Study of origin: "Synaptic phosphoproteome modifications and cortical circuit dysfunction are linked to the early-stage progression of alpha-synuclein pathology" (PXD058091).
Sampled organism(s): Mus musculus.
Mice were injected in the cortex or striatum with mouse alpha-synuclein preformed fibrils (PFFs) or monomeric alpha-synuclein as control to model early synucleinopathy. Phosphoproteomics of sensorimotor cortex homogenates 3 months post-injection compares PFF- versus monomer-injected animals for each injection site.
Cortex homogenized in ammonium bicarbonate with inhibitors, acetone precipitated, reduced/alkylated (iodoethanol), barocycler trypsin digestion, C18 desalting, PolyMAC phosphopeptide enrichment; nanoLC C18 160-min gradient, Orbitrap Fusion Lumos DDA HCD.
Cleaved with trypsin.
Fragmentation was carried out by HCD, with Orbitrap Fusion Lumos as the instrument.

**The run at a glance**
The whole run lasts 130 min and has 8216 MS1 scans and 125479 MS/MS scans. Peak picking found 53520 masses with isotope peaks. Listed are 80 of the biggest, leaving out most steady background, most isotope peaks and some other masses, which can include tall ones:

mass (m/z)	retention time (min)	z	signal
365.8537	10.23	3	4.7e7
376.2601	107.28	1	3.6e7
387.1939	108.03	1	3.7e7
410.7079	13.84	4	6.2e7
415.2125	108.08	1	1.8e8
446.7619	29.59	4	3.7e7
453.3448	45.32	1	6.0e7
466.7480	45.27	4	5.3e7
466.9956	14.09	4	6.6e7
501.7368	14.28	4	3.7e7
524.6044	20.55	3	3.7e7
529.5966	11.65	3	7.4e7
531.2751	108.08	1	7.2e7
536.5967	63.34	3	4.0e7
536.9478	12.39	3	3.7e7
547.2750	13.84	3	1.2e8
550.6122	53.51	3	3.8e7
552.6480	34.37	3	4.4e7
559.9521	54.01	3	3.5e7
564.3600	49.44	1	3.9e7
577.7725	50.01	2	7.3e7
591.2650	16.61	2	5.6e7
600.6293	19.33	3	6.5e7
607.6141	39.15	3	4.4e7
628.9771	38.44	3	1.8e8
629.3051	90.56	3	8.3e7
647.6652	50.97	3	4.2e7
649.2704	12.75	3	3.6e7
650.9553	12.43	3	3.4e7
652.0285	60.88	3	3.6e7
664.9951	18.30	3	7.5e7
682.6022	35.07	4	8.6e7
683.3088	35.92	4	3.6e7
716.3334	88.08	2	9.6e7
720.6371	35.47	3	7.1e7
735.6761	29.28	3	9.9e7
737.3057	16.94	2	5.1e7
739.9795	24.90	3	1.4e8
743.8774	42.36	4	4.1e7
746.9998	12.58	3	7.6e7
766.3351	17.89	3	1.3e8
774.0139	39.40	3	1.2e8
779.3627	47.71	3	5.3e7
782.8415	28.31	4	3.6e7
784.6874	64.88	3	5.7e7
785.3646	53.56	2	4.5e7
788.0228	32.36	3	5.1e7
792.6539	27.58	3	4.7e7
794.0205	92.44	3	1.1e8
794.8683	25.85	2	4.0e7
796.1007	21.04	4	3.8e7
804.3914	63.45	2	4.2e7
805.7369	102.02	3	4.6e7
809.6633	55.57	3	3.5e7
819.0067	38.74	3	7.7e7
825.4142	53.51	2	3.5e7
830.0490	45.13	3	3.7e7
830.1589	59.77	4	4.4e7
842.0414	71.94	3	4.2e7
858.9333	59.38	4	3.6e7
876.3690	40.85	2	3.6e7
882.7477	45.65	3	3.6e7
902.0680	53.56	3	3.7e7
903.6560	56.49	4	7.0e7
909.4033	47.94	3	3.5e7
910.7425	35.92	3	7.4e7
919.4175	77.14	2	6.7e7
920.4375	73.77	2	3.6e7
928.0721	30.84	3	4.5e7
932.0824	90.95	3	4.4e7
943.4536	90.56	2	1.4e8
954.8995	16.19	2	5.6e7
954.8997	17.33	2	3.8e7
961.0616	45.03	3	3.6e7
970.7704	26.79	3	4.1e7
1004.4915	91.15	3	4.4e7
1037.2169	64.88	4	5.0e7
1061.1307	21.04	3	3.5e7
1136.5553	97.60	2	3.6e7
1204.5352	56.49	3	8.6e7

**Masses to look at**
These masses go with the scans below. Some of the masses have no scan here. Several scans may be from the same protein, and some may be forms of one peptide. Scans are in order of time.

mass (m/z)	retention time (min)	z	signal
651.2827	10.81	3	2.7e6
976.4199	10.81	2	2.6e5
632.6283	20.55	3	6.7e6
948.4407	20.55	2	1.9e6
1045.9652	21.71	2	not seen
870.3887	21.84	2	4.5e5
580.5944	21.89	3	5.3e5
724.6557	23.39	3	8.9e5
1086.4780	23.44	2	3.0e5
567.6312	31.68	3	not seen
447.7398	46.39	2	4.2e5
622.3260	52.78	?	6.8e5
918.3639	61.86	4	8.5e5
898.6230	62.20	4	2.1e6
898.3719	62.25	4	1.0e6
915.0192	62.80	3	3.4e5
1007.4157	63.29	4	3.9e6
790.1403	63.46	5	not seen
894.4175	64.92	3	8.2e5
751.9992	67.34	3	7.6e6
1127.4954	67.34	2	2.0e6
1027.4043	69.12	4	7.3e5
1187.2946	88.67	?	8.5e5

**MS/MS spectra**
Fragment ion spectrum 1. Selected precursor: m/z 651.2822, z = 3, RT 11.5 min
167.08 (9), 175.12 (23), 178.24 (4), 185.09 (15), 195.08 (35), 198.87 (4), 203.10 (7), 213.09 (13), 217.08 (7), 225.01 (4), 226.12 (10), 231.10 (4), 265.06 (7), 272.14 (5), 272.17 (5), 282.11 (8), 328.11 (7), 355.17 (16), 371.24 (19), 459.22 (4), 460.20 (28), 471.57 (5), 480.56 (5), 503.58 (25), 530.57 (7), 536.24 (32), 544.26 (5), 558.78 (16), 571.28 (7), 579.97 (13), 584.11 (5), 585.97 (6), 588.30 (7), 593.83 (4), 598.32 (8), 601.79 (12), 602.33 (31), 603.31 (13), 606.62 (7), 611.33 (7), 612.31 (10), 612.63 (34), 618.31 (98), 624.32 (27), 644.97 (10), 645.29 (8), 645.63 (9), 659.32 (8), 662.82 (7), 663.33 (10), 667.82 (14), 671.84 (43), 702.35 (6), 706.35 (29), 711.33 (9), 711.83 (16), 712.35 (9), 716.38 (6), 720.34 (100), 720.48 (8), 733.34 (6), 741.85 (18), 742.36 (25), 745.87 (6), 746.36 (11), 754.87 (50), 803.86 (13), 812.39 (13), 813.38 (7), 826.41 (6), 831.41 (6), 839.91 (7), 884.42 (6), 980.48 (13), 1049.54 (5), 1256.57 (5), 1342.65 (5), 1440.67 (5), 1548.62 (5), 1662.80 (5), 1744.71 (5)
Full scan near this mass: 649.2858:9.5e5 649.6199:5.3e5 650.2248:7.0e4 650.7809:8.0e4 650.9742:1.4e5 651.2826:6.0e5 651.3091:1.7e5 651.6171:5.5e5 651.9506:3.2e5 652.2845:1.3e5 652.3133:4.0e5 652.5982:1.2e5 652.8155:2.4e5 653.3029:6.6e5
Fragment assignments: 460.20 [y(4)]; 588.30 [y(5)]; 716.38 [y(6)]; 831.41 [y(7)]; 558.78 [y(9)^2+]; 1342.65 [y(11)]; 671.84 [y(11)^2+]; 803.86 [y(13)^2+]; 536.24 [y(13)^3+]; 231.10 [b(2)]; 217.08 [y(2)-H2O]; 662.82 [y(11)-H2O^2+]; 663.33 [y(11)-NH3^2+]; 706.35 [y(12)-H3PO4^2+]; 754.87 [y(13)-H3PO4^2+]; 812.39 [y(14)-H3PO4^2+]; 213.09 [b(2)-H2O]; 328.11 [b(3)-H2O]; 746.36 [b(13)-H3PO4^2+]; 203.10 [a(2)]; 645.29 [precursor-H2O^3+]
Putative peptide: ETDPS(+79.97)PEERDKKPQES
Confidence in the match: 99%
Close rivals: n/a
From: Erythrocyte membrane protein band 4.1 like 1 (Epb41l1, E9PV14)

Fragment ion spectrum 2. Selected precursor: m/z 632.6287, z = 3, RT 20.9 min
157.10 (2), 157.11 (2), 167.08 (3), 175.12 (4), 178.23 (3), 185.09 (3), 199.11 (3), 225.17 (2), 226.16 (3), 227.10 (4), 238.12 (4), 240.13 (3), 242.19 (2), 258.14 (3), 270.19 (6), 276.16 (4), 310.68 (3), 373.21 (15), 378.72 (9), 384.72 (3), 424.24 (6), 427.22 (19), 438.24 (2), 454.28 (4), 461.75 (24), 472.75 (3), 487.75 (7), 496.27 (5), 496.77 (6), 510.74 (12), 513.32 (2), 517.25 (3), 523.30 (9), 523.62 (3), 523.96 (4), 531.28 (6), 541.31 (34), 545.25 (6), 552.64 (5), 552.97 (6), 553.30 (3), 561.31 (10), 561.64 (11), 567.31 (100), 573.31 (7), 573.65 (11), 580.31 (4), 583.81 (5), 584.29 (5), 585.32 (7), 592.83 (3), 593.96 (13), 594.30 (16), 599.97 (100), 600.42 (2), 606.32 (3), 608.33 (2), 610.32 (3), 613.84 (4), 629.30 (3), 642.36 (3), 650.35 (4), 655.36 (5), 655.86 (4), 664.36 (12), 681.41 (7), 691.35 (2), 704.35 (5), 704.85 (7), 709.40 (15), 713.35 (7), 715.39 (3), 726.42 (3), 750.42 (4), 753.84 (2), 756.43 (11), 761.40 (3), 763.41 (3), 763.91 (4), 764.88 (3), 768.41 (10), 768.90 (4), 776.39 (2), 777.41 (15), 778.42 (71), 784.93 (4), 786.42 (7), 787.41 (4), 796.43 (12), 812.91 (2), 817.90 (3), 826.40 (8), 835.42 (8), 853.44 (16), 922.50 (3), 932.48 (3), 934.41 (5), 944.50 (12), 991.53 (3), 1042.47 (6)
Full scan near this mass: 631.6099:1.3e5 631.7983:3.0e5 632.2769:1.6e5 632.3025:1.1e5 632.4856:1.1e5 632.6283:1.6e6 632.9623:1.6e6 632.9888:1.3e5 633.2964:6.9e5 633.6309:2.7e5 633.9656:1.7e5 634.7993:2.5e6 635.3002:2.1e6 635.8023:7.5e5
Fragment assignments: 276.16 [y(2)]; 373.21 [y(3)]; 531.28 [y(5)]; 756.43 [y(7)]; 378.72 [y(7)^2+]; 510.74 [y(9)^2+]; 270.19 [b(2)]; 454.28 [b(4)]; 541.31 [b(5)]; 709.40 [b(7)]; 258.14 [y(2)-H2O]; 922.50 [y(9)-H3PO4]; 461.75 [y(9)-H3PO4^2+]; 545.25 [y(10)-H3PO4^2+]; 629.30 [y(12)-H3PO4^2+]; 175.12 [b(3)-H2O^2+]; 523.30 [b(5)-H2O]; 310.68 [b(6)-H2O^2+]; 778.42 [b(8)-H3PO4]; 438.24 [b(9)-H3PO4^2+]; 1042.47 [b(10)-H3PO4]; 713.35 [b(14)-H3PO4^2+]; 826.40 [b(16)-H3PO4^2+]; 242.19 [a(2)]; 681.41 [a(7)]; 599.97 [precursor-H3PO4^3+]; 157.10 [PS-CO internal]; 167.08 [PS-H2O internal]; 185.09 [PS internal]; 199.11 [TP internal]; 226.16 [PK internal]; 227.10 [PE internal]; 610.32 [PKGTPE internal]
Putative peptide: RLPSSPAS(+79.97)PS(+79.97)PKGTPEK
Confidence in the match: 99%
Close rivals: n/a
From: Erythrocyte membrane protein band 4.1 like 1 (Epb41l1, E9PV14)

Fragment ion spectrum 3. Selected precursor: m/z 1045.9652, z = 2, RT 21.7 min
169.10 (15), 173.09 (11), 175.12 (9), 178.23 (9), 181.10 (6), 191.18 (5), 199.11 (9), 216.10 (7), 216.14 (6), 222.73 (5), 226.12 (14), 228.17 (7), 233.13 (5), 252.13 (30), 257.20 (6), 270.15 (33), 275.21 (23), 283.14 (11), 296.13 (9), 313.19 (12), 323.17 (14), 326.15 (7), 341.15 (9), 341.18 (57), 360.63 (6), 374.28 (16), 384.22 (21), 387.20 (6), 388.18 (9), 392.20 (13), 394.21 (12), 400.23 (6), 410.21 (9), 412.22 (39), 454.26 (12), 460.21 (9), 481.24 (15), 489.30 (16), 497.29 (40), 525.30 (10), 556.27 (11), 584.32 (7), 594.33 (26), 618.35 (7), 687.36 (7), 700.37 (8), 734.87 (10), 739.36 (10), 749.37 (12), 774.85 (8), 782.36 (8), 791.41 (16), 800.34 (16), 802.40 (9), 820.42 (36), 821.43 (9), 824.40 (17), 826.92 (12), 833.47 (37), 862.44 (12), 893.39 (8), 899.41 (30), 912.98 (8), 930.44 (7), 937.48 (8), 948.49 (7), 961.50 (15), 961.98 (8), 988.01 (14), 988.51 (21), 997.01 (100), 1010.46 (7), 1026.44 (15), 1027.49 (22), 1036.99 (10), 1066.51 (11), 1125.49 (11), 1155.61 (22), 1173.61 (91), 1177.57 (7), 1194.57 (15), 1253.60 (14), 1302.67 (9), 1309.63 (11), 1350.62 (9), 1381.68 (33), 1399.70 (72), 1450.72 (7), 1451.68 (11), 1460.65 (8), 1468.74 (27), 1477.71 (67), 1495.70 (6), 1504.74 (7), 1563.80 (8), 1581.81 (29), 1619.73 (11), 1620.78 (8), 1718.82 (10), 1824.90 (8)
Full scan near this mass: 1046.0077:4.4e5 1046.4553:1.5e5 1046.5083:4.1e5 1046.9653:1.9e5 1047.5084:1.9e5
Fragment assignments: 175.12 [y(1)]; 400.23 [y(3)]; 497.29 [y(4)]; 584.32 [y(5)]; 1010.46 [y(18)^2+]; 173.09 [b(2)]; 388.18 [b(4)]; 824.40 [y(8)-H3PO4]; 937.48 [y(9)-H3PO4]; 1066.51 [y(10)-H3PO4]; 1194.57 [y(11)-H3PO4]; 1309.63 [y(12)-H3PO4]; 1477.71 [y(14)-H3PO4]; 739.36 [y(14)-H3PO4^2+]; 283.14 [b(3)-H2O]
Putative peptide: ATQSQPADQELGS(+79.97)NSPPQR
Confidence in the match: 75%
Close rivals: ATQSQPADQELGSNS(+79.97)PPQR 15%
The site of the modification is ambiguous.
From: Inactive dipeptidyl peptidase 10 (Dpp10, Q6NXK7)

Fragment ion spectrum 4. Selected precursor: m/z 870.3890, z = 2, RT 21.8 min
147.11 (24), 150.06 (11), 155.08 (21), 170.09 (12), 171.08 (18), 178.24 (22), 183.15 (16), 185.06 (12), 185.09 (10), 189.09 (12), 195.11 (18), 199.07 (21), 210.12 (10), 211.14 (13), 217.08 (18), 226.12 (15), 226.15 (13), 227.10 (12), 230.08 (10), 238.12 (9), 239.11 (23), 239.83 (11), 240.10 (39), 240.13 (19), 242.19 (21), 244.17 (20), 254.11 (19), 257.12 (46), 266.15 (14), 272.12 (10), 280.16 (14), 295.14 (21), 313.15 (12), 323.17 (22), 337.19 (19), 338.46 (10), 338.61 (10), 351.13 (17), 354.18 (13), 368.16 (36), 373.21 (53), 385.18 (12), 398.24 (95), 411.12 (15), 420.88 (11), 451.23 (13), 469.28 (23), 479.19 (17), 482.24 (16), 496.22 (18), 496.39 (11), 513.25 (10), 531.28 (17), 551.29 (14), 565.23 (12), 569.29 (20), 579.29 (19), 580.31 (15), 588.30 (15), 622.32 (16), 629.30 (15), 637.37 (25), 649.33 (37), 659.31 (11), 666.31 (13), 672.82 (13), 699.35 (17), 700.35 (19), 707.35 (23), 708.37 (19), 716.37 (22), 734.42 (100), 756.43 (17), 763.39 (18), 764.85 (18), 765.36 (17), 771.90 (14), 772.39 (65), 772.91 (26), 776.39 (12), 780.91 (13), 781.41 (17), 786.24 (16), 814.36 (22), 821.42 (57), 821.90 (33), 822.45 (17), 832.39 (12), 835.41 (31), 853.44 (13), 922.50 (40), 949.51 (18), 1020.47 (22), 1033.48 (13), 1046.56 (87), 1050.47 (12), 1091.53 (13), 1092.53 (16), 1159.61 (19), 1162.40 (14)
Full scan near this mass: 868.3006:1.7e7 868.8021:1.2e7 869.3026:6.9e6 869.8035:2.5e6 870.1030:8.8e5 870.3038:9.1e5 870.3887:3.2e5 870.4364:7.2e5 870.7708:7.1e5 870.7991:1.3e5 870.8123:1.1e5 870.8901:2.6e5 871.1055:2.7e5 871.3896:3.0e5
Relative to scan 2, the neutral mass is about 156.10 Da lighter. The peaks in common include that scan's y(3), y(5) and y(7).
Fragment assignments: 147.11 [y(1)]; 373.21 [y(3)]; 531.28 [y(5)]; 756.43 [y(7)]; 1020.47 [y(9)]; 211.14 [b(2)]; 922.50 [y(9)-H3PO4]; 629.30 [y(12)-H3PO4^2+]; 672.82 [y(13)-H3PO4^2+]; 764.85 [y(15)-H3PO4^2+]; 280.16 [b(3)-H2O]; 622.32 [b(7)-H3PO4]; 183.15 [a(2)]
Putative peptide: LPSSPAS(+79.97)PS(+79.97)PKGTPEK
Confidence in the match: 85%
Close rivals: none of these 15%
From: Erythrocyte membrane protein band 4.1 like 1 (Epb41l1, E9PV14)

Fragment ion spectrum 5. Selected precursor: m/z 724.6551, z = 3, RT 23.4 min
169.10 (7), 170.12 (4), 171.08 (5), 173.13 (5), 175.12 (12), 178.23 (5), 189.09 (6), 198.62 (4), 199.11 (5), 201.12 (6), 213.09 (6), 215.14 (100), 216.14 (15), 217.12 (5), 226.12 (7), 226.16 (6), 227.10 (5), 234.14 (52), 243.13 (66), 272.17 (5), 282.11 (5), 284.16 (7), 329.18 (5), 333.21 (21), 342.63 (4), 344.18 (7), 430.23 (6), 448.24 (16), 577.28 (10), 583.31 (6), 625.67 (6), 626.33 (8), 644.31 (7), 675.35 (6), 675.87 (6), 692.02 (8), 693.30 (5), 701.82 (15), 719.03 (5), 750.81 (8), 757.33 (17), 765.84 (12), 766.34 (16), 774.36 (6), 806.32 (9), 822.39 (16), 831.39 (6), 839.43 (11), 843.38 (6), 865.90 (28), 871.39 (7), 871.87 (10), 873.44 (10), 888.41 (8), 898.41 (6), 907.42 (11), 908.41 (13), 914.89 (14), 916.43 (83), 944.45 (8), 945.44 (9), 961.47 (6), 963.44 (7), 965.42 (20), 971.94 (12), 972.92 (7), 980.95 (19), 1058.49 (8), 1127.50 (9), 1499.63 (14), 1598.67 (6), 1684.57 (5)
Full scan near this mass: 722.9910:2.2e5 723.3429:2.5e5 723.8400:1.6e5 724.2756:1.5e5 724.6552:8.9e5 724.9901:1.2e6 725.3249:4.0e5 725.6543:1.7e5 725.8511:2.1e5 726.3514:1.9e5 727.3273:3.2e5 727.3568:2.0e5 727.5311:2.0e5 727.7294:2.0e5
Fragment assignments: 234.14 [y(2)]; 333.21 [y(3)]; 448.24 [y(4)]; 577.28 [y(5)]; 750.81 [y(13)^2+]; 871.39 [y(15)^2+]; 914.89 [y(16)^2+]; 965.42 [y(17)^2+]; 243.13 [b(2)]; 344.18 [b(3)]; 216.14 [y(2)-H2O]; 217.12 [y(2)-NH3]; 430.23 [y(4)-H2O]; 774.36 [y(7)-H3PO4]; 831.39 [y(8)-H3PO4]; 888.41 [y(9)-H3PO4]; 644.31 [y(12)-H3PO4^2+]; 701.82 [y(13)-H3PO4^2+]; 765.84 [y(14)-H3PO4^2+]; 806.32 [y(14)-NH3^2+]; 822.39 [y(15)-H3PO4^2+]; 865.90 [y(16)-H3PO4^2+]; 916.43 [y(17)-H3PO4^2+]; 980.95 [y(18)-H3PO4^2+]; 215.14 [a(2)]; 171.08 [TS-H2O internal]; 173.13 [SL-CO internal]; 189.09 [TS internal]; 201.12 [SL internal]; 766.34 [y(14)-H3PO4^2+ 13C]
Putative peptide: LETSLQDRDQGGS(+79.97)QEDVSK
Confidence in the match: 99%
Close rivals: n/a
From: Erythrocyte membrane protein band 4.1 like 1 (Epb41l1, E9PV14)

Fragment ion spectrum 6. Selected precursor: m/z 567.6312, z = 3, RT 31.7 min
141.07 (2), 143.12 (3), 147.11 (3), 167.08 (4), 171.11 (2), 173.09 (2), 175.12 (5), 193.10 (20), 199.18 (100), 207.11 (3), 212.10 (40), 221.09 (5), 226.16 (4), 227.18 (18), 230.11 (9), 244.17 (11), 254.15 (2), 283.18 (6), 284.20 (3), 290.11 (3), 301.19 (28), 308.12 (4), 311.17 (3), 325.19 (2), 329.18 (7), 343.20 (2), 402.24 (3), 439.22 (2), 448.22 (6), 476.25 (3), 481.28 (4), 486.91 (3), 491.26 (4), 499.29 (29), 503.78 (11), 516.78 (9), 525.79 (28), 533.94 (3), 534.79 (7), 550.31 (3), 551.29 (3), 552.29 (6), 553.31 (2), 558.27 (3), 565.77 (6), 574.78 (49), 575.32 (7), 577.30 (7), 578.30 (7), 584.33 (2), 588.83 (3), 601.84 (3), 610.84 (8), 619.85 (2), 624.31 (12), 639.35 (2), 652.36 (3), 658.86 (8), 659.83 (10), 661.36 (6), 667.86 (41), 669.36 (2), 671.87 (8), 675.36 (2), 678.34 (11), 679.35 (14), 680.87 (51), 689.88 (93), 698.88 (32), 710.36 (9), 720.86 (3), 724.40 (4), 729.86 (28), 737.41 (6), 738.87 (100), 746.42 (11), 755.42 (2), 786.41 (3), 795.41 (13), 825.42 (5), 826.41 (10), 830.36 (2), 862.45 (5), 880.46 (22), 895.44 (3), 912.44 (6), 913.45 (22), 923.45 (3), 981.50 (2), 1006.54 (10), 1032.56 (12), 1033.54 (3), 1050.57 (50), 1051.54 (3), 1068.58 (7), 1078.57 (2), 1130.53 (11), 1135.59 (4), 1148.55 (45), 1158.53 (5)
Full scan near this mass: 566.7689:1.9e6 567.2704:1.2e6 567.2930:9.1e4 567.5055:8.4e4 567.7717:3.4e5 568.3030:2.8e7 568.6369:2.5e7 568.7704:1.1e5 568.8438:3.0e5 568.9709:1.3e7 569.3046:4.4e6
Fragment assignments: 175.12 [y(1)]; 680.87 [y(11)^2+]; 1006.54 [b(10)]; 503.78 [b(10)^2+]; 552.29 [b(11)^2+]; 671.87 [y(11)-H2O^2+]; 786.41 [y(14)-H2O^2+]
Putative peptide: (-17.03)-QASALIDRPAPFFER
Confidence in the match: 75%
Close rivals: none of these 25%
From: Erythrocyte membrane protein band 4.1 like 1 (Epb41l1, E9PV14), if the peptide is right
Probably mixed in: GYSFTTTAER, 2+, precursor 566.77. Ions: 221.09 [b(2)]; 308.12 [b(3)]; 476.25 [y(4)]; 577.30 [y(5)]; 678.34 [y(6)]; 912.44 [y(8)]

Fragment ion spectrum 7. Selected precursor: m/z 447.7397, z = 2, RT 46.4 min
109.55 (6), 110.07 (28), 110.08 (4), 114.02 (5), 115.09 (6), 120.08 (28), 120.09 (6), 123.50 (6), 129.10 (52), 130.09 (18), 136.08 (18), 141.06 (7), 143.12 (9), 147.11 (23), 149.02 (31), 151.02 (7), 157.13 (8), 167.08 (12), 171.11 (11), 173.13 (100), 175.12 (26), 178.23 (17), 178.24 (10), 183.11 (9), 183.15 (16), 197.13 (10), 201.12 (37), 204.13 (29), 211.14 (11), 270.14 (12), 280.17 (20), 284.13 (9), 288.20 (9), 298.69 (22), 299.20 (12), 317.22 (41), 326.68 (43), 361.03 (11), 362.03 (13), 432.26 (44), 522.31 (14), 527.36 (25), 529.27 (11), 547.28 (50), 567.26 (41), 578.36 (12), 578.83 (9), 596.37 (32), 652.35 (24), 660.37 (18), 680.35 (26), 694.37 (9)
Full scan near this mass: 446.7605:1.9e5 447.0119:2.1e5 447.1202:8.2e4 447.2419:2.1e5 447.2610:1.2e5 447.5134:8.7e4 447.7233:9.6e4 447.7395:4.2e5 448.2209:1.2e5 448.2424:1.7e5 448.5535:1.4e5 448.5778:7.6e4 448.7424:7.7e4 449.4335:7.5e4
Fragment assignments: 147.11 [y(1)]; 204.13 [y(2)]; 317.22 [y(3)]; 527.36 [y(5)]; 201.12 [b(2)]; 129.10 [y(1)-H2O]; 130.09 [y(1)-NH3]; 596.37 [y(6)-H3PO4]; 298.69 [y(6)-H3PO4^2+]; 183.11 [b(2)-H2O]; 270.14 [b(3)-H3PO4]; 173.13 [a(2)]
Putative peptide: SLS(+79.97)PIIGK
Confidence in the match: 90%
Close rivals: n/a
From: Erythrocyte membrane protein band 4.1 like 1 (Epb41l1, E9PV14)

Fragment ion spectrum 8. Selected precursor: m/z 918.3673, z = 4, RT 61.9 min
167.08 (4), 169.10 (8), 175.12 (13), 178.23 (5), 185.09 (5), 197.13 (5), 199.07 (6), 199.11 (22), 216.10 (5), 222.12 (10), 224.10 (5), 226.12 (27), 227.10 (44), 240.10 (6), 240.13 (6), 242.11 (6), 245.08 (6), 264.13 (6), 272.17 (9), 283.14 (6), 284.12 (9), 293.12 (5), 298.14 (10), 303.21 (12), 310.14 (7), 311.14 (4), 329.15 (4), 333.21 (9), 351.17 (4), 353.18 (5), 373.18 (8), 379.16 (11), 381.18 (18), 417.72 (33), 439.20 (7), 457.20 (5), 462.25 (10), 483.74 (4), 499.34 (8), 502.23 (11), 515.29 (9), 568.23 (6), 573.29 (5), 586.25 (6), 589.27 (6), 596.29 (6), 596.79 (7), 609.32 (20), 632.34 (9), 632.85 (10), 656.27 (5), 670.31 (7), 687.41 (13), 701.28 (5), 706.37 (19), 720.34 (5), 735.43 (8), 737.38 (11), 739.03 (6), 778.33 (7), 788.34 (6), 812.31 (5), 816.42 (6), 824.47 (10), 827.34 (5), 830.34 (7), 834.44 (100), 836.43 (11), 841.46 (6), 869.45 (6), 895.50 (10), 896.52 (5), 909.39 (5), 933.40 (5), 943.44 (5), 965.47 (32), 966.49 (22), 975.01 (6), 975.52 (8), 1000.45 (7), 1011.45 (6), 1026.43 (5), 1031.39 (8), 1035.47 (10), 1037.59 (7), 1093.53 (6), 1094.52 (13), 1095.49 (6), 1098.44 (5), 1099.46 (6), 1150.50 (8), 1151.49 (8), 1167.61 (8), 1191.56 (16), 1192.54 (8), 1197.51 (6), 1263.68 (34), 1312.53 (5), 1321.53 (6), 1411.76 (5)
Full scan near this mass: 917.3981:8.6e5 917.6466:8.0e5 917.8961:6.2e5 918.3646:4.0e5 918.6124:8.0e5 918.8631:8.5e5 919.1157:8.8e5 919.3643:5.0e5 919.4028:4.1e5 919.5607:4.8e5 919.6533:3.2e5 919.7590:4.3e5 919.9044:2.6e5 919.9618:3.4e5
Fragment assignments: 333.21 [y(3)]; 462.25 [y(4)]; 609.32 [y(5)]; 737.38 [y(6)]; 834.44 [y(7)]; 417.72 [y(7)^2+]; 965.47 [y(8)]; 1094.52 [y(9)]; 1191.56 [y(10)]; 596.29 [y(10)^2+]; 242.11 [b(3)]; 329.15 [b(4)]; 457.20 [b(5)]; 586.25 [b(6)]; 701.28 [b(7)]; 1031.39 [b(11)]; 816.42 [y(7)-H2O]; 224.10 [b(3)-H2O]; 311.14 [b(4)-H2O]; 439.20 [b(5)-H2O]; 568.23 [b(6)-H2O]; 812.31 [b(8)-H2O]; 502.23 [PQFE internal]; 596.79 [y(10)^2+ 13C]
Putative peptide: GPSSQEDESGGLEDS(+79.97)PDRGAC(+57.02)ST(+79.97)PEMPQFESVK
Confidence in the match: 35%
Close rivals: GPSSQEDESGGLEDS(+79.97)PDRGAC(+57.02)S(+79.97)TPEMPQFESVK 25%; GPSSQEDESGGLEDSPDRGAC(+57.02)S(+79.97)T(+79.97)PEMPQFESVK 25%; GPSSQEDES(+79.97)GGLEDS(+79.97)PDRGAC(+57.02)STPEMPQFESVK 5%; none of these 10%
The site of the modification is ambiguous.
From: Erythrocyte membrane protein band 4.1 like 1 (Epb41l1, E9PV14)

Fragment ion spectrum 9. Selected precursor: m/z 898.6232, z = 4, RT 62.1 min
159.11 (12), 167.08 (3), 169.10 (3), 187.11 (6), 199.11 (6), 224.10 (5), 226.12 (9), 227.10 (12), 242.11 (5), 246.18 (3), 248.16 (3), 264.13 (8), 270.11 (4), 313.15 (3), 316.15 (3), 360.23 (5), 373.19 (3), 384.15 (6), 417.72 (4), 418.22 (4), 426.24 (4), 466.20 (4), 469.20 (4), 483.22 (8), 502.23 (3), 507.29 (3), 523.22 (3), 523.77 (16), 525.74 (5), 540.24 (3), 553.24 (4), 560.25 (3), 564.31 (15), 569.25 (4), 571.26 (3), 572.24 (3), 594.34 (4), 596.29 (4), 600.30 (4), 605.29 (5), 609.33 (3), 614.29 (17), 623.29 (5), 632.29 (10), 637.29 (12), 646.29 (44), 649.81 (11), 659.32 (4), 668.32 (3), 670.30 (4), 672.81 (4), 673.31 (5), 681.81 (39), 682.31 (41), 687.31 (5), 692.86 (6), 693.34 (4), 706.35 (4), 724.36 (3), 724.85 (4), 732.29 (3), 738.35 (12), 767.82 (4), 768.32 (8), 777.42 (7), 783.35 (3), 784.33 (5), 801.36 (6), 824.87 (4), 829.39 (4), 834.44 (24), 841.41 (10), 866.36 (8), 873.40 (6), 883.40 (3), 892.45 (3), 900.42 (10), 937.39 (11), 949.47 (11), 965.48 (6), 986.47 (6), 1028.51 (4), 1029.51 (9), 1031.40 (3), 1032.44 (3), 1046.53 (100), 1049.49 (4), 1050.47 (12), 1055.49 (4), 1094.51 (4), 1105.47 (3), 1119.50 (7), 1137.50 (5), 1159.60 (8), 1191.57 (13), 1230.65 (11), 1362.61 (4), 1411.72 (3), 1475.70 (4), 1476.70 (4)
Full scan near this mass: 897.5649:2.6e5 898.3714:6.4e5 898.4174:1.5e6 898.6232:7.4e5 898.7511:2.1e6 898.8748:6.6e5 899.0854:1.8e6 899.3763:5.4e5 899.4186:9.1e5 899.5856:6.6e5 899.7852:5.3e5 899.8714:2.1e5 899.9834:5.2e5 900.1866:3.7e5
Fragment assignments: 246.18 [y(2)]; 609.33 [y(5)]; 834.44 [y(7)]; 417.72 [y(7)^2+]; 965.48 [y(8)]; 1094.51 [y(9)]; 1191.57 [y(10)]; 596.29 [y(10)^2+]; 242.11 [b(3)]; 1031.40 [b(11)]; 681.81 [y(12)-NH3^2+]; 224.10 [b(3)-H2O]; 682.31 [y(12)-NH3^2+ 13C]
Putative peptide: GPSSQEDESGGLEDS(+79.97)PDRGAC(+57.02)STPEMPQFESVK via the M+1 peak
Confidence in the match: 35%
Close rivals: GPSSQEDES(+79.97)GGLEDSPDRGAC(+57.02)STPEMPQFESVK via the M+1 peak 15%; GPSSQEDESGGLEDSPDRGAC(+57.02)ST(+79.97)PEMPQFESVK via the M+1 peak 15%; GPSS(+79.97)QEDESGGLEDSPDRGAC(+57.02)STPEMPQFESVK via the M+1 peak 10%; none of these 25%
The site of the modification is ambiguous.
From: Erythrocyte membrane protein band 4.1 like 1 (Epb41l1, E9PV14), if the peptide is right

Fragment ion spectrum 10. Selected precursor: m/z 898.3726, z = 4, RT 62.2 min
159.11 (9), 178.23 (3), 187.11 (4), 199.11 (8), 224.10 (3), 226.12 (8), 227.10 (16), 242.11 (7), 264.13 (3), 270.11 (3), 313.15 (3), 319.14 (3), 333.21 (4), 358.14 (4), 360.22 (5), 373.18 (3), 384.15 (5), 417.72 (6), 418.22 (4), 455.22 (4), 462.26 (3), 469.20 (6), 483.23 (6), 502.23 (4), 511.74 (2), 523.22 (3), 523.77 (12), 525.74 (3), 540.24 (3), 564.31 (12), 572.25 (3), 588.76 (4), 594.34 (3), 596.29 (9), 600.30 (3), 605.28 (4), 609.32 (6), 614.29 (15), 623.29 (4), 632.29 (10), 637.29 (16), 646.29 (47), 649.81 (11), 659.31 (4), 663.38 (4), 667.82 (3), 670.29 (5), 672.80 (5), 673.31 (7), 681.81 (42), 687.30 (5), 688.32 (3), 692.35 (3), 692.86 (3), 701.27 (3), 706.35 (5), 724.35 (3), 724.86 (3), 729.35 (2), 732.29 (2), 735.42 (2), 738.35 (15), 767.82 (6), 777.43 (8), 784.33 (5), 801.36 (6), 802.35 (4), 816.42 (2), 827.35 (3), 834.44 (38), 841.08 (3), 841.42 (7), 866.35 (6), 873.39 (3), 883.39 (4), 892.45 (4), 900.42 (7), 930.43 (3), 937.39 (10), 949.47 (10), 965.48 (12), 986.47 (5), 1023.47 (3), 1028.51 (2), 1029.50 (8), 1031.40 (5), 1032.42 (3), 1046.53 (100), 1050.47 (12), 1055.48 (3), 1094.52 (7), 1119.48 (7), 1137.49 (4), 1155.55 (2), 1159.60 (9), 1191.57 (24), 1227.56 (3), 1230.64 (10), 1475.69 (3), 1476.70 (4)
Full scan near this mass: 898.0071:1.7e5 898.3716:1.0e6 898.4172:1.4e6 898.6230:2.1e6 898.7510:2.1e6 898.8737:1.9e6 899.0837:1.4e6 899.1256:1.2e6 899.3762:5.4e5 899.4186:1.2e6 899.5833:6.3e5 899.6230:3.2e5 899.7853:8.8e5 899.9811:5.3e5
Fragment assignments: 333.21 [y(3)]; 462.26 [y(4)]; 609.32 [y(5)]; 834.44 [y(7)]; 417.72 [y(7)^2+]; 965.48 [y(8)]; 1094.52 [y(9)]; 1191.57 [y(10)]; 596.29 [y(10)^2+]; 242.11 [b(3)]; 701.27 [b(7)]; 1031.40 [b(11)]; 816.42 [y(7)-H2O]; 681.81 [y(12)-NH3^2+]; 224.10 [b(3)-H2O]; 358.14 [PEM internal]; 373.18 [PQF internal]; 502.23 [PQFE internal]
Putative peptide: GPSSQEDESGGLEDS(+79.97)PDRGAC(+57.02)STPEMPQFESVK
Confidence in the match: 40%
Close rivals: GPSSQEDES(+79.97)GGLEDSPDRGAC(+57.02)STPEMPQFESVK 20%; GPSSQEDESGGLEDSPDRGAC(+57.02)ST(+79.97)PEMPQFESVK 15%; GPSSQEDESGGLEDSPDRGAC(+57.02)S(+79.97)TPEMPQFESVK 10%; none of these 15%
The site of the modification is ambiguous.
From: Erythrocyte membrane protein band 4.1 like 1 (Epb41l1, E9PV14)

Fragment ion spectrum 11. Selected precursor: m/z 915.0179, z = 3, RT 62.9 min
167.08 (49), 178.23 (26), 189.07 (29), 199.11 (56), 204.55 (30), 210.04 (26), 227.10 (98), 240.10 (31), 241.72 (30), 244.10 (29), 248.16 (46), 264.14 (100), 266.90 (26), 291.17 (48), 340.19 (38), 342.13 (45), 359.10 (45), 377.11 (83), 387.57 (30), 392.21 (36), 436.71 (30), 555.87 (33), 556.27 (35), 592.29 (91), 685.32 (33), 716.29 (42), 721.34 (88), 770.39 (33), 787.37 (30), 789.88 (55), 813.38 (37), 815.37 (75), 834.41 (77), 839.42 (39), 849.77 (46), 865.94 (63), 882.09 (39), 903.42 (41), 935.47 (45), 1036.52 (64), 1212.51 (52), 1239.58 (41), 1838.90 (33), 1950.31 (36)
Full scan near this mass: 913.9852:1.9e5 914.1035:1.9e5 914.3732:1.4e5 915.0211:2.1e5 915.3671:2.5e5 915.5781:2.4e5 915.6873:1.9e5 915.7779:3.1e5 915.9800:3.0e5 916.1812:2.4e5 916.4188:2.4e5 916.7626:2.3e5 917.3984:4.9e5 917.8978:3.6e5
Fragment assignments: 291.17 [y(3)]; 392.21 [y(4)]; 592.29 [y(6)]; 721.34 [y(7)]; 834.41 [y(8)]; 935.47 [y(9)]; 1036.52 [y(10)]; 377.11 [b(3)]; 716.29 [b(6)]; 815.37 [b(7)]; 359.10 [b(3)-H2O]
Putative peptide: C(+57.02)TDPELVS(+79.97)PDS(+79.97)GC(+57.02)ETTLEEATGSK
Confidence in the match: 90%
Close rivals: n/a
From: Erythrocyte membrane protein band 4.1 like 1 (Epb41l1, E9PV14)

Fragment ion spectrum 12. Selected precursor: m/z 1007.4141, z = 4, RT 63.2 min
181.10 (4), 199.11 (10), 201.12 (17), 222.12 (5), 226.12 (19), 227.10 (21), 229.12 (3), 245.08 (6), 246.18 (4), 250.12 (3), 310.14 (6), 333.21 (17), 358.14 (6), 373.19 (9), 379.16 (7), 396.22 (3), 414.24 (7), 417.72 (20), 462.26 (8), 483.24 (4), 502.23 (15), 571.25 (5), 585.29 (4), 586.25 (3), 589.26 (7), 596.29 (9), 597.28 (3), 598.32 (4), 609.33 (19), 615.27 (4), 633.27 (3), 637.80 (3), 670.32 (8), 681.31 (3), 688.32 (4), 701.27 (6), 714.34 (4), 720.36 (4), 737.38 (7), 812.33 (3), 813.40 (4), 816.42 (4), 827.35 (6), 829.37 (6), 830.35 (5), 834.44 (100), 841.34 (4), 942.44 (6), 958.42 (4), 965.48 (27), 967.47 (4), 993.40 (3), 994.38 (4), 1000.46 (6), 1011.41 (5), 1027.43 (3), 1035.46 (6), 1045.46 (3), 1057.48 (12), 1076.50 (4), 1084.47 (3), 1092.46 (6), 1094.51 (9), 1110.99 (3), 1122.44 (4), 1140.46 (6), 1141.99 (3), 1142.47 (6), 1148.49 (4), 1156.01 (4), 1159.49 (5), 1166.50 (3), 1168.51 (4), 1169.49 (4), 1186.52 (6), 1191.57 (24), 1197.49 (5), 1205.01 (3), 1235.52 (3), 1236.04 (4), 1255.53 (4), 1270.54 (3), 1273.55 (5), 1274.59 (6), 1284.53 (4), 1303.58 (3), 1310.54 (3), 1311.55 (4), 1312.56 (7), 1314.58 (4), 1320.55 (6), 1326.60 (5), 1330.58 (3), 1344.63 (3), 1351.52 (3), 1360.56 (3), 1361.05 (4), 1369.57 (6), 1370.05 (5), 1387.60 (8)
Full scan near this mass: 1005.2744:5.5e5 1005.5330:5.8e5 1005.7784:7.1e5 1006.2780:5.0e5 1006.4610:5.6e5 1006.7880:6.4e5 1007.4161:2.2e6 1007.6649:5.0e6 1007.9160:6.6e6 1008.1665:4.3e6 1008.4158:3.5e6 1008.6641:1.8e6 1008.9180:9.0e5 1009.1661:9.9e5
Fragment assignments: 246.18 [y(2)]; 333.21 [y(3)]; 462.26 [y(4)]; 609.33 [y(5)]; 737.38 [y(6)]; 834.44 [y(7)]; 417.72 [y(7)^2+]; 965.48 [y(8)]; 483.24 [y(8)^2+]; 1094.51 [y(9)]; 1191.57 [y(10)]; 596.29 [y(10)^2+]; 229.12 [b(2)]; 414.24 [b(4)]; 598.32 [b(6)]; 813.40 [b(8)]; 942.44 [b(9)]; 1057.48 [b(10)]; 1186.52 [b(11)]; 1273.55 [b(12)]; 1330.58 [b(13)]; 1387.60 [b(14)]; 1140.46 [b(21)^2+]; 1284.53 [b(24)^2+]; 720.36 [y(6)-NH3]; 816.42 [y(7)-H2O]; 1076.50 [y(9)-H2O]; 1274.59 [y(11)-H3PO4]; 637.80 [y(11)-H3PO4^2+]; 396.22 [b(4)-H2O]; 199.11 [b(4)-NH3^2+]; 1168.51 [b(11)-H2O]; 1169.49 [b(11)-NH3]; 1255.53 [b(12)-H2O]; 1312.56 [b(13)-H2O]; 1369.57 [b(14)-H2O]; 1235.52 [b(24)-H3PO4^2+]; 201.12 [a(2)]; 226.12 [PQ internal]; 227.10 [PE internal]; 245.08 [ED internal]; 358.14 [PEM internal]; 373.19 [PQF internal]; 502.23 [PQFE internal]; 589.26 [PQFES internal]
Putative peptide: DLKGPSSQEDESGGLEDS(+79.97)PDRGAC(+57.02)ST(+79.97)PEMPQFESVK
Confidence in the match: 75%
Close rivals: DLKGPSSQEDESGGLEDS(+79.97)PDRGAC(+57.02)S(+79.97)TPEMPQFESVK 20%
The site of the modification is ambiguous.
From: Erythrocyte membrane protein band 4.1 like 1 (Epb41l1, E9PV14)

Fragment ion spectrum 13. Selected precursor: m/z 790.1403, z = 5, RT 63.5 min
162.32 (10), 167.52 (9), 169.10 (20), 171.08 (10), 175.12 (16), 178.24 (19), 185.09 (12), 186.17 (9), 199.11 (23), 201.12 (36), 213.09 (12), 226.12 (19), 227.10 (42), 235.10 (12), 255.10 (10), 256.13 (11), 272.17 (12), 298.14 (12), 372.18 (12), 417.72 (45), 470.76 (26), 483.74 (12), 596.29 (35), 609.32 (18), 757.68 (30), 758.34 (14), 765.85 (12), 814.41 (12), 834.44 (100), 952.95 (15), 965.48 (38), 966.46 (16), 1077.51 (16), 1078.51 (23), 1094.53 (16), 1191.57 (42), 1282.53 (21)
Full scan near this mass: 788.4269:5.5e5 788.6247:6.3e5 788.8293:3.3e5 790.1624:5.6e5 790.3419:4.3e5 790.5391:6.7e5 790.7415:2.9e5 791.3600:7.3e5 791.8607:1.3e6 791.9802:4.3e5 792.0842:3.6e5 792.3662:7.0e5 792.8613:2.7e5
Fragment assignments: 609.32 [y(5)]; 834.44 [y(7)]; 417.72 [y(7)^2+]; 965.48 [y(8)]; 1094.53 [y(9)]; 1191.57 [y(10)]; 596.29 [y(10)^2+]; 199.11 [b(4)-NH3^2+]; 201.12 [a(2)]; 185.09 [PS internal]; 213.09 [PD internal]; 226.12 [PQ internal]; 227.10 [PE internal]
Putative peptide: DLKGPSSQEDESGGLEDS(+79.97)PDRGAC(+57.02)STPEMPQFESVK
Confidence in the match: 25%
Close rivals: DLKGPS(+79.97)SQEDESGGLEDSPDRGAC(+57.02)STPEMPQFESVK 10%; DLKGPSS(+79.97)QEDESGGLEDSPDRGAC(+57.02)STPEMPQFESVK 5%; DLKGPSSQEDESGGLEDSPDRGAC(+57.02)ST(+79.97)PEMPQFESVK 5%; none of these 55%
The site of the modification is ambiguous.
From: Erythrocyte membrane protein band 4.1 like 1 (Epb41l1, E9PV14), if the peptide is right

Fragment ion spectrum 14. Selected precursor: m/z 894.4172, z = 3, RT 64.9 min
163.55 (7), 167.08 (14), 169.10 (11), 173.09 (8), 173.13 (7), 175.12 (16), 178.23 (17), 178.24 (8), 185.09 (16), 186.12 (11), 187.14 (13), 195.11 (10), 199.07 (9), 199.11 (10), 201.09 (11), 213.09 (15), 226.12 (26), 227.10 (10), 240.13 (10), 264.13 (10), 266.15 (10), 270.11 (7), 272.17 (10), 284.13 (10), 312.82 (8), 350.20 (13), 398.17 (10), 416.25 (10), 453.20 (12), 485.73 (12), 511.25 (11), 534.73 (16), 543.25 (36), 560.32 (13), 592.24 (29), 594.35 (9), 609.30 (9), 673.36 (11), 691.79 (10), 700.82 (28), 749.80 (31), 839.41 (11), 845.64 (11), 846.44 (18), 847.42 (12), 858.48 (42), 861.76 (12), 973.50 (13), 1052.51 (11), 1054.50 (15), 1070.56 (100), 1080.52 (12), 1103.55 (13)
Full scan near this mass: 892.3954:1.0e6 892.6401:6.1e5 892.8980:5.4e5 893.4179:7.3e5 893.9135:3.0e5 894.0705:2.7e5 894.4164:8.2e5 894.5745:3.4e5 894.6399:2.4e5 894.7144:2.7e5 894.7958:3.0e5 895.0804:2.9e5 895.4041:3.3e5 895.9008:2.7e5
Fragment assignments: 175.12 [y(1)]; 560.32 [y(5)]; 858.48 [y(8)]; 973.50 [y(9)]; 1070.56 [y(10)]; 350.20 [b(6)^2+]; 534.73 [b(9)^2+]; 592.24 [b(10)^2+]; 749.80 [b(12)^2+]; 485.73 [b(9)-H3PO4^2+]; 543.25 [b(10)-H3PO4^2+]; 700.82 [b(12)-H3PO4^2+]; 187.14 [a(2)]; 861.76 [precursor-H3PO4^3+]; 185.09 [PD-CO internal]; 213.09 [PD internal]; 398.17 [PDGQ internal]; 511.25 [PDGQI internal]
Putative peptide: TLGRRDS(+79.97)SDDWEIPDGQITVGQR
Confidence in the match: 40%
Close rivals: TLGRRDSS(+79.97)DDWEIPDGQITVGQR 30%; T(+79.97)LGRRDSSDDWEIPDGQITVGQR 15%
The site of the modification is ambiguous.
From: Serine/threonine-protein kinase B-raf (Braf, P28028)

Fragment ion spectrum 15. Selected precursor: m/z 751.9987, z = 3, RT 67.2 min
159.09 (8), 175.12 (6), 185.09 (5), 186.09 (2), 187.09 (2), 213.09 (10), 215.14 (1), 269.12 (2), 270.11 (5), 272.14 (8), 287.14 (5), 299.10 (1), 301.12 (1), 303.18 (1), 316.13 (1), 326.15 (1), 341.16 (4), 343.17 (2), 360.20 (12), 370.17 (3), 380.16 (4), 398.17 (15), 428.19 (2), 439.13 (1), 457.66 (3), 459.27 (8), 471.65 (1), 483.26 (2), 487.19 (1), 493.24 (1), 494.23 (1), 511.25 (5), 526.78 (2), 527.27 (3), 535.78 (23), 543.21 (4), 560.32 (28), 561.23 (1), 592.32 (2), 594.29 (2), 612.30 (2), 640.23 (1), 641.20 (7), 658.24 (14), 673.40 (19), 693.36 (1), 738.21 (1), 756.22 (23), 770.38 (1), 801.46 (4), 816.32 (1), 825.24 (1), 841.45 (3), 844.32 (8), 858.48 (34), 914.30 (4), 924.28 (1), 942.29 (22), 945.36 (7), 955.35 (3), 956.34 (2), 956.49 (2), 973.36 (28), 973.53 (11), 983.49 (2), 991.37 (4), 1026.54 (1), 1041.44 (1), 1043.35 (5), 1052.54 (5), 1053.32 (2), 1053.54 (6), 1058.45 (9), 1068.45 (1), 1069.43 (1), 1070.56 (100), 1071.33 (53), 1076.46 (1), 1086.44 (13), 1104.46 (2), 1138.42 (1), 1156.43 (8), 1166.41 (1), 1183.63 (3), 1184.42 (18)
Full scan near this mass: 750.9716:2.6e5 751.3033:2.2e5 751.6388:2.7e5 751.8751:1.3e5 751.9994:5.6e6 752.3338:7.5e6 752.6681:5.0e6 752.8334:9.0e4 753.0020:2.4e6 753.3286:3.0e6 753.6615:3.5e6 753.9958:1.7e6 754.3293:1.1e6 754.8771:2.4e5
Fragment assignments: 175.12 [y(1)]; 303.18 [y(2)]; 360.20 [y(3)]; 459.27 [y(4)]; 560.32 [y(5)]; 673.40 [y(6)]; 801.46 [y(7)]; 858.48 [y(8)]; 1070.56 [y(10)]; 535.78 [y(10)^2+]; 1183.63 [y(11)]; 592.32 [y(11)^2+]; 272.14 [b(2)]; 439.13 [b(3)]; 641.20 [b(5)]; 756.22 [b(6)]; 942.29 [b(7)]; 471.65 [b(7)^2+]; 1071.33 [b(8)]; 1184.42 [b(9)]; 343.17 [y(3)-NH3]; 841.45 [y(8)-NH3]; 1052.54 [y(10)-H2O]; 1053.54 [y(10)-NH3]; 526.78 [y(10)-H2O^2+]; 527.27 [y(10)-NH3^2+]; 341.16 [b(3)-H3PO4]; 428.19 [b(4)-H3PO4]; 543.21 [b(5)-H3PO4]; 658.24 [b(6)-H3PO4]; 738.21 [b(6)-H2O]; 844.32 [b(7)-H3PO4]; 924.28 [b(7)-H2O]; 973.36 [b(8)-H3PO4]; 1053.32 [b(8)-H2O]; 487.19 [b(8)-H3PO4^2+]; 1086.44 [b(9)-H3PO4]; 1166.41 [b(9)-H2O]; 914.30 [a(7)]; 1043.35 [a(8)]; 1156.43 [a(9)]; 185.09 [PD-CO internal]; 186.09 [GQ internal]; 213.09 [PD internal]; 215.14 [IT internal]; 270.11 [PDG internal]; 301.12 [DGQ internal]; 316.13 [WE internal]; 398.17 [PDGQ internal]; 511.25 [PDGQI internal]; 612.30 [PDGQIT internal]; 159.09 [imm. W]
Putative peptide: RDS(+79.97)SDDWEIPDGQITVGQR
Confidence in the match: 90%
Close rivals: RDSS(+79.97)DDWEIPDGQITVGQR 5%
The site of the modification is ambiguous.
From: Serine/threonine-protein kinase B-raf (Braf, P28028)

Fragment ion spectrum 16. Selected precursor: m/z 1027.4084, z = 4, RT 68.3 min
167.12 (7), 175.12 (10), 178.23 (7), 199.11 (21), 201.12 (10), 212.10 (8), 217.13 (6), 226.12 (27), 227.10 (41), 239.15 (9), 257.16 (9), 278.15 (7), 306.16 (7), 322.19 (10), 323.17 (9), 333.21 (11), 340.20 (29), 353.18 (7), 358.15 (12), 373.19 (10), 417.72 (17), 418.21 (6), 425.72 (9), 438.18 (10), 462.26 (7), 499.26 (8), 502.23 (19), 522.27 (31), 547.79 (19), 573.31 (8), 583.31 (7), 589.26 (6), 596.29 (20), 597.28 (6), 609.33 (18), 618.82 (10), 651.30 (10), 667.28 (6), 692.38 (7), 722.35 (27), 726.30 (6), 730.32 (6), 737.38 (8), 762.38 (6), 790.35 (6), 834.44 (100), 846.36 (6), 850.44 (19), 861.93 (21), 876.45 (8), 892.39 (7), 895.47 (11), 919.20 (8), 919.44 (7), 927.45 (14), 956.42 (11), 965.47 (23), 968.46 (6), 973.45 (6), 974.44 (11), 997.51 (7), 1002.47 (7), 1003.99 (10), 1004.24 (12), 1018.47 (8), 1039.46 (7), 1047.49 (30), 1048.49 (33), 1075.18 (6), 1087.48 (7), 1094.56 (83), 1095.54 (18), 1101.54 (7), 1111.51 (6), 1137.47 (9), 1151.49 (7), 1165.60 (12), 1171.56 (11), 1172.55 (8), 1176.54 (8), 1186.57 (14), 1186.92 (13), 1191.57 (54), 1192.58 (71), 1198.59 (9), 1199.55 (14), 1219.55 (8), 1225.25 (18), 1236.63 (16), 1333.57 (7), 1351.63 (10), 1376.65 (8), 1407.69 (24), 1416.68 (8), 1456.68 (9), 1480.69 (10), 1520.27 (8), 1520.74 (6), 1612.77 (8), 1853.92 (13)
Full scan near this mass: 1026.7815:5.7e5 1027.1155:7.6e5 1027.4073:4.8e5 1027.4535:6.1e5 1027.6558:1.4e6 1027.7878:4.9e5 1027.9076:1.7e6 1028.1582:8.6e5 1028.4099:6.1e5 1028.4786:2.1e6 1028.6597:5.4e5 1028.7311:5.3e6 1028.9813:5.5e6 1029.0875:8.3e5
Fragment assignments: 333.21 [y(3)]; 462.26 [y(4)]; 609.33 [y(5)]; 737.38 [y(6)]; 834.44 [y(7)]; 417.72 [y(7)^2+]; 965.47 [y(8)]; 1191.57 [y(10)]; 596.29 [y(10)^2+]; 1018.47 [y(18)^2+]; 1137.47 [b(10)]; 199.11 [b(4)-NH3^2+]; 1039.46 [b(10)-H3PO4]; 846.36 [b(16)-H3PO4^2+]; 201.12 [a(2)]; 358.15 [PEM internal]; 373.19 [PQF internal]; 502.23 [PQFE internal]; 589.26 [PQFES internal]; 730.32 [PEMPQF internal]; 1192.58 [y(10) 13C]
Putative peptide: DLKGPS(+79.97)SQEDES(+79.97)GGLEDS(+79.97)PDRGAC(+57.02)STPEMPQFESVK
Confidence in the match: 25%
Close rivals: DLKGPSS(+79.97)QEDES(+79.97)GGLEDS(+79.97)PDRGAC(+57.02)STPEMPQFESVK 20%; DLKGPS(+79.97)S(+79.97)QEDESGGLEDS(+79.97)PDRGAC(+57.02)STPEMPQFESVK 10%; none of these 45%
The site of the modification is ambiguous.
From: Erythrocyte membrane protein band 4.1 like 1 (Epb41l1, E9PV14), if the peptide is right

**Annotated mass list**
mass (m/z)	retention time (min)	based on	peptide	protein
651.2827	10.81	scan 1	ETDPS(+79.97)PEERDKKPQES	Epb41l1
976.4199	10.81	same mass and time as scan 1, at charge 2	ETDPS(+79.97)PEERDKKPQES	Epb41l1
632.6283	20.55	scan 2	RLPSSPAS(+79.97)PS(+79.97)PKGTPEK	Epb41l1
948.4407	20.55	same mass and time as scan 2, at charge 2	RLPSSPAS(+79.97)PS(+79.97)PKGTPEK	Epb41l1
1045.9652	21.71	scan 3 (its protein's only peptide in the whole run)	ATQSQPADQELGS(+79.97)NSPPQR (site uncertain)	Dpp10 (rests on one peptide)
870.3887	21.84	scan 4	LPSSPAS(+79.97)PS(+79.97)PKGTPEK	Epb41l1
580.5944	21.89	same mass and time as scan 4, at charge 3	LPSSPAS(+79.97)PS(+79.97)PKGTPEK	Epb41l1
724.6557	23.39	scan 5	LETSLQDRDQGGS(+79.97)QEDVSK	Epb41l1
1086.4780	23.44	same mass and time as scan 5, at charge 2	LETSLQDRDQGGS(+79.97)QEDVSK	Epb41l1
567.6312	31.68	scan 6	(-17.03)-QASALIDRPAPFFER (uncertain)	Epb41l1, if the peptide is right
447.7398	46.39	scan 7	SLS(+79.97)PIIGK	Epb41l1
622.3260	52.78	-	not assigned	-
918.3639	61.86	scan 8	GPSSQEDESGGLEDS(+79.97)PDRGAC(+57.02)ST(+79.97)PEMPQFESVK (site uncertain)	Epb41l1
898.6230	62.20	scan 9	GPSSQEDESGGLEDS(+79.97)PDRGAC(+57.02)STPEMPQFESVK via the M+1 peak (only a guess)	Epb41l1, if the peptide is right
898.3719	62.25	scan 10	GPSSQEDESGGLEDS(+79.97)PDRGAC(+57.02)STPEMPQFESVK (site uncertain)	Epb41l1
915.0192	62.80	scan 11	C(+57.02)TDPELVS(+79.97)PDS(+79.97)GC(+57.02)ETTLEEATGSK	Epb41l1
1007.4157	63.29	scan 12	DLKGPSSQEDESGGLEDS(+79.97)PDRGAC(+57.02)ST(+79.97)PEMPQFESVK (site uncertain)	Epb41l1
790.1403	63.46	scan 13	DLKGPSSQEDESGGLEDS(+79.97)PDRGAC(+57.02)STPEMPQFESVK (only a guess)	Epb41l1, if the peptide is right
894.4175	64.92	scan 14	TLGRRDS(+79.97)SDDWEIPDGQITVGQR (site uncertain)	Braf
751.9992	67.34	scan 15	RDS(+79.97)SDDWEIPDGQITVGQR (site uncertain)	Braf
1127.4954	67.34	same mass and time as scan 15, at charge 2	RDS(+79.97)SDDWEIPDGQITVGQR (site uncertain)	Braf
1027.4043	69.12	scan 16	DLKGPS(+79.97)SQEDES(+79.97)GGLEDS(+79.97)PDRGAC(+57.02)STPEMPQFESVK (only a guess)	Epb41l1, if the peptide is right
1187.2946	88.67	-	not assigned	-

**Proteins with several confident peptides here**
- Scans 1, 2, 4, 5, 7, 8, 10, 11 and 12: 8 peptides of Erythrocyte membrane protein band 4.1 like 1 (Epb41l1, E9PV14). These scans cover residues 536-552, 1065-1083, 1175-1198, 1337-1372, 1457-1464 and 1541-1556 of its 1556 residues. Scans 6, 9, 13 and 16 may belong here too.
- Scans 14 and 15: 2 peptides of Serine/threonine-protein kinase B-raf (Braf, P28028). These scans cover residues 425-447 of its 751 residues.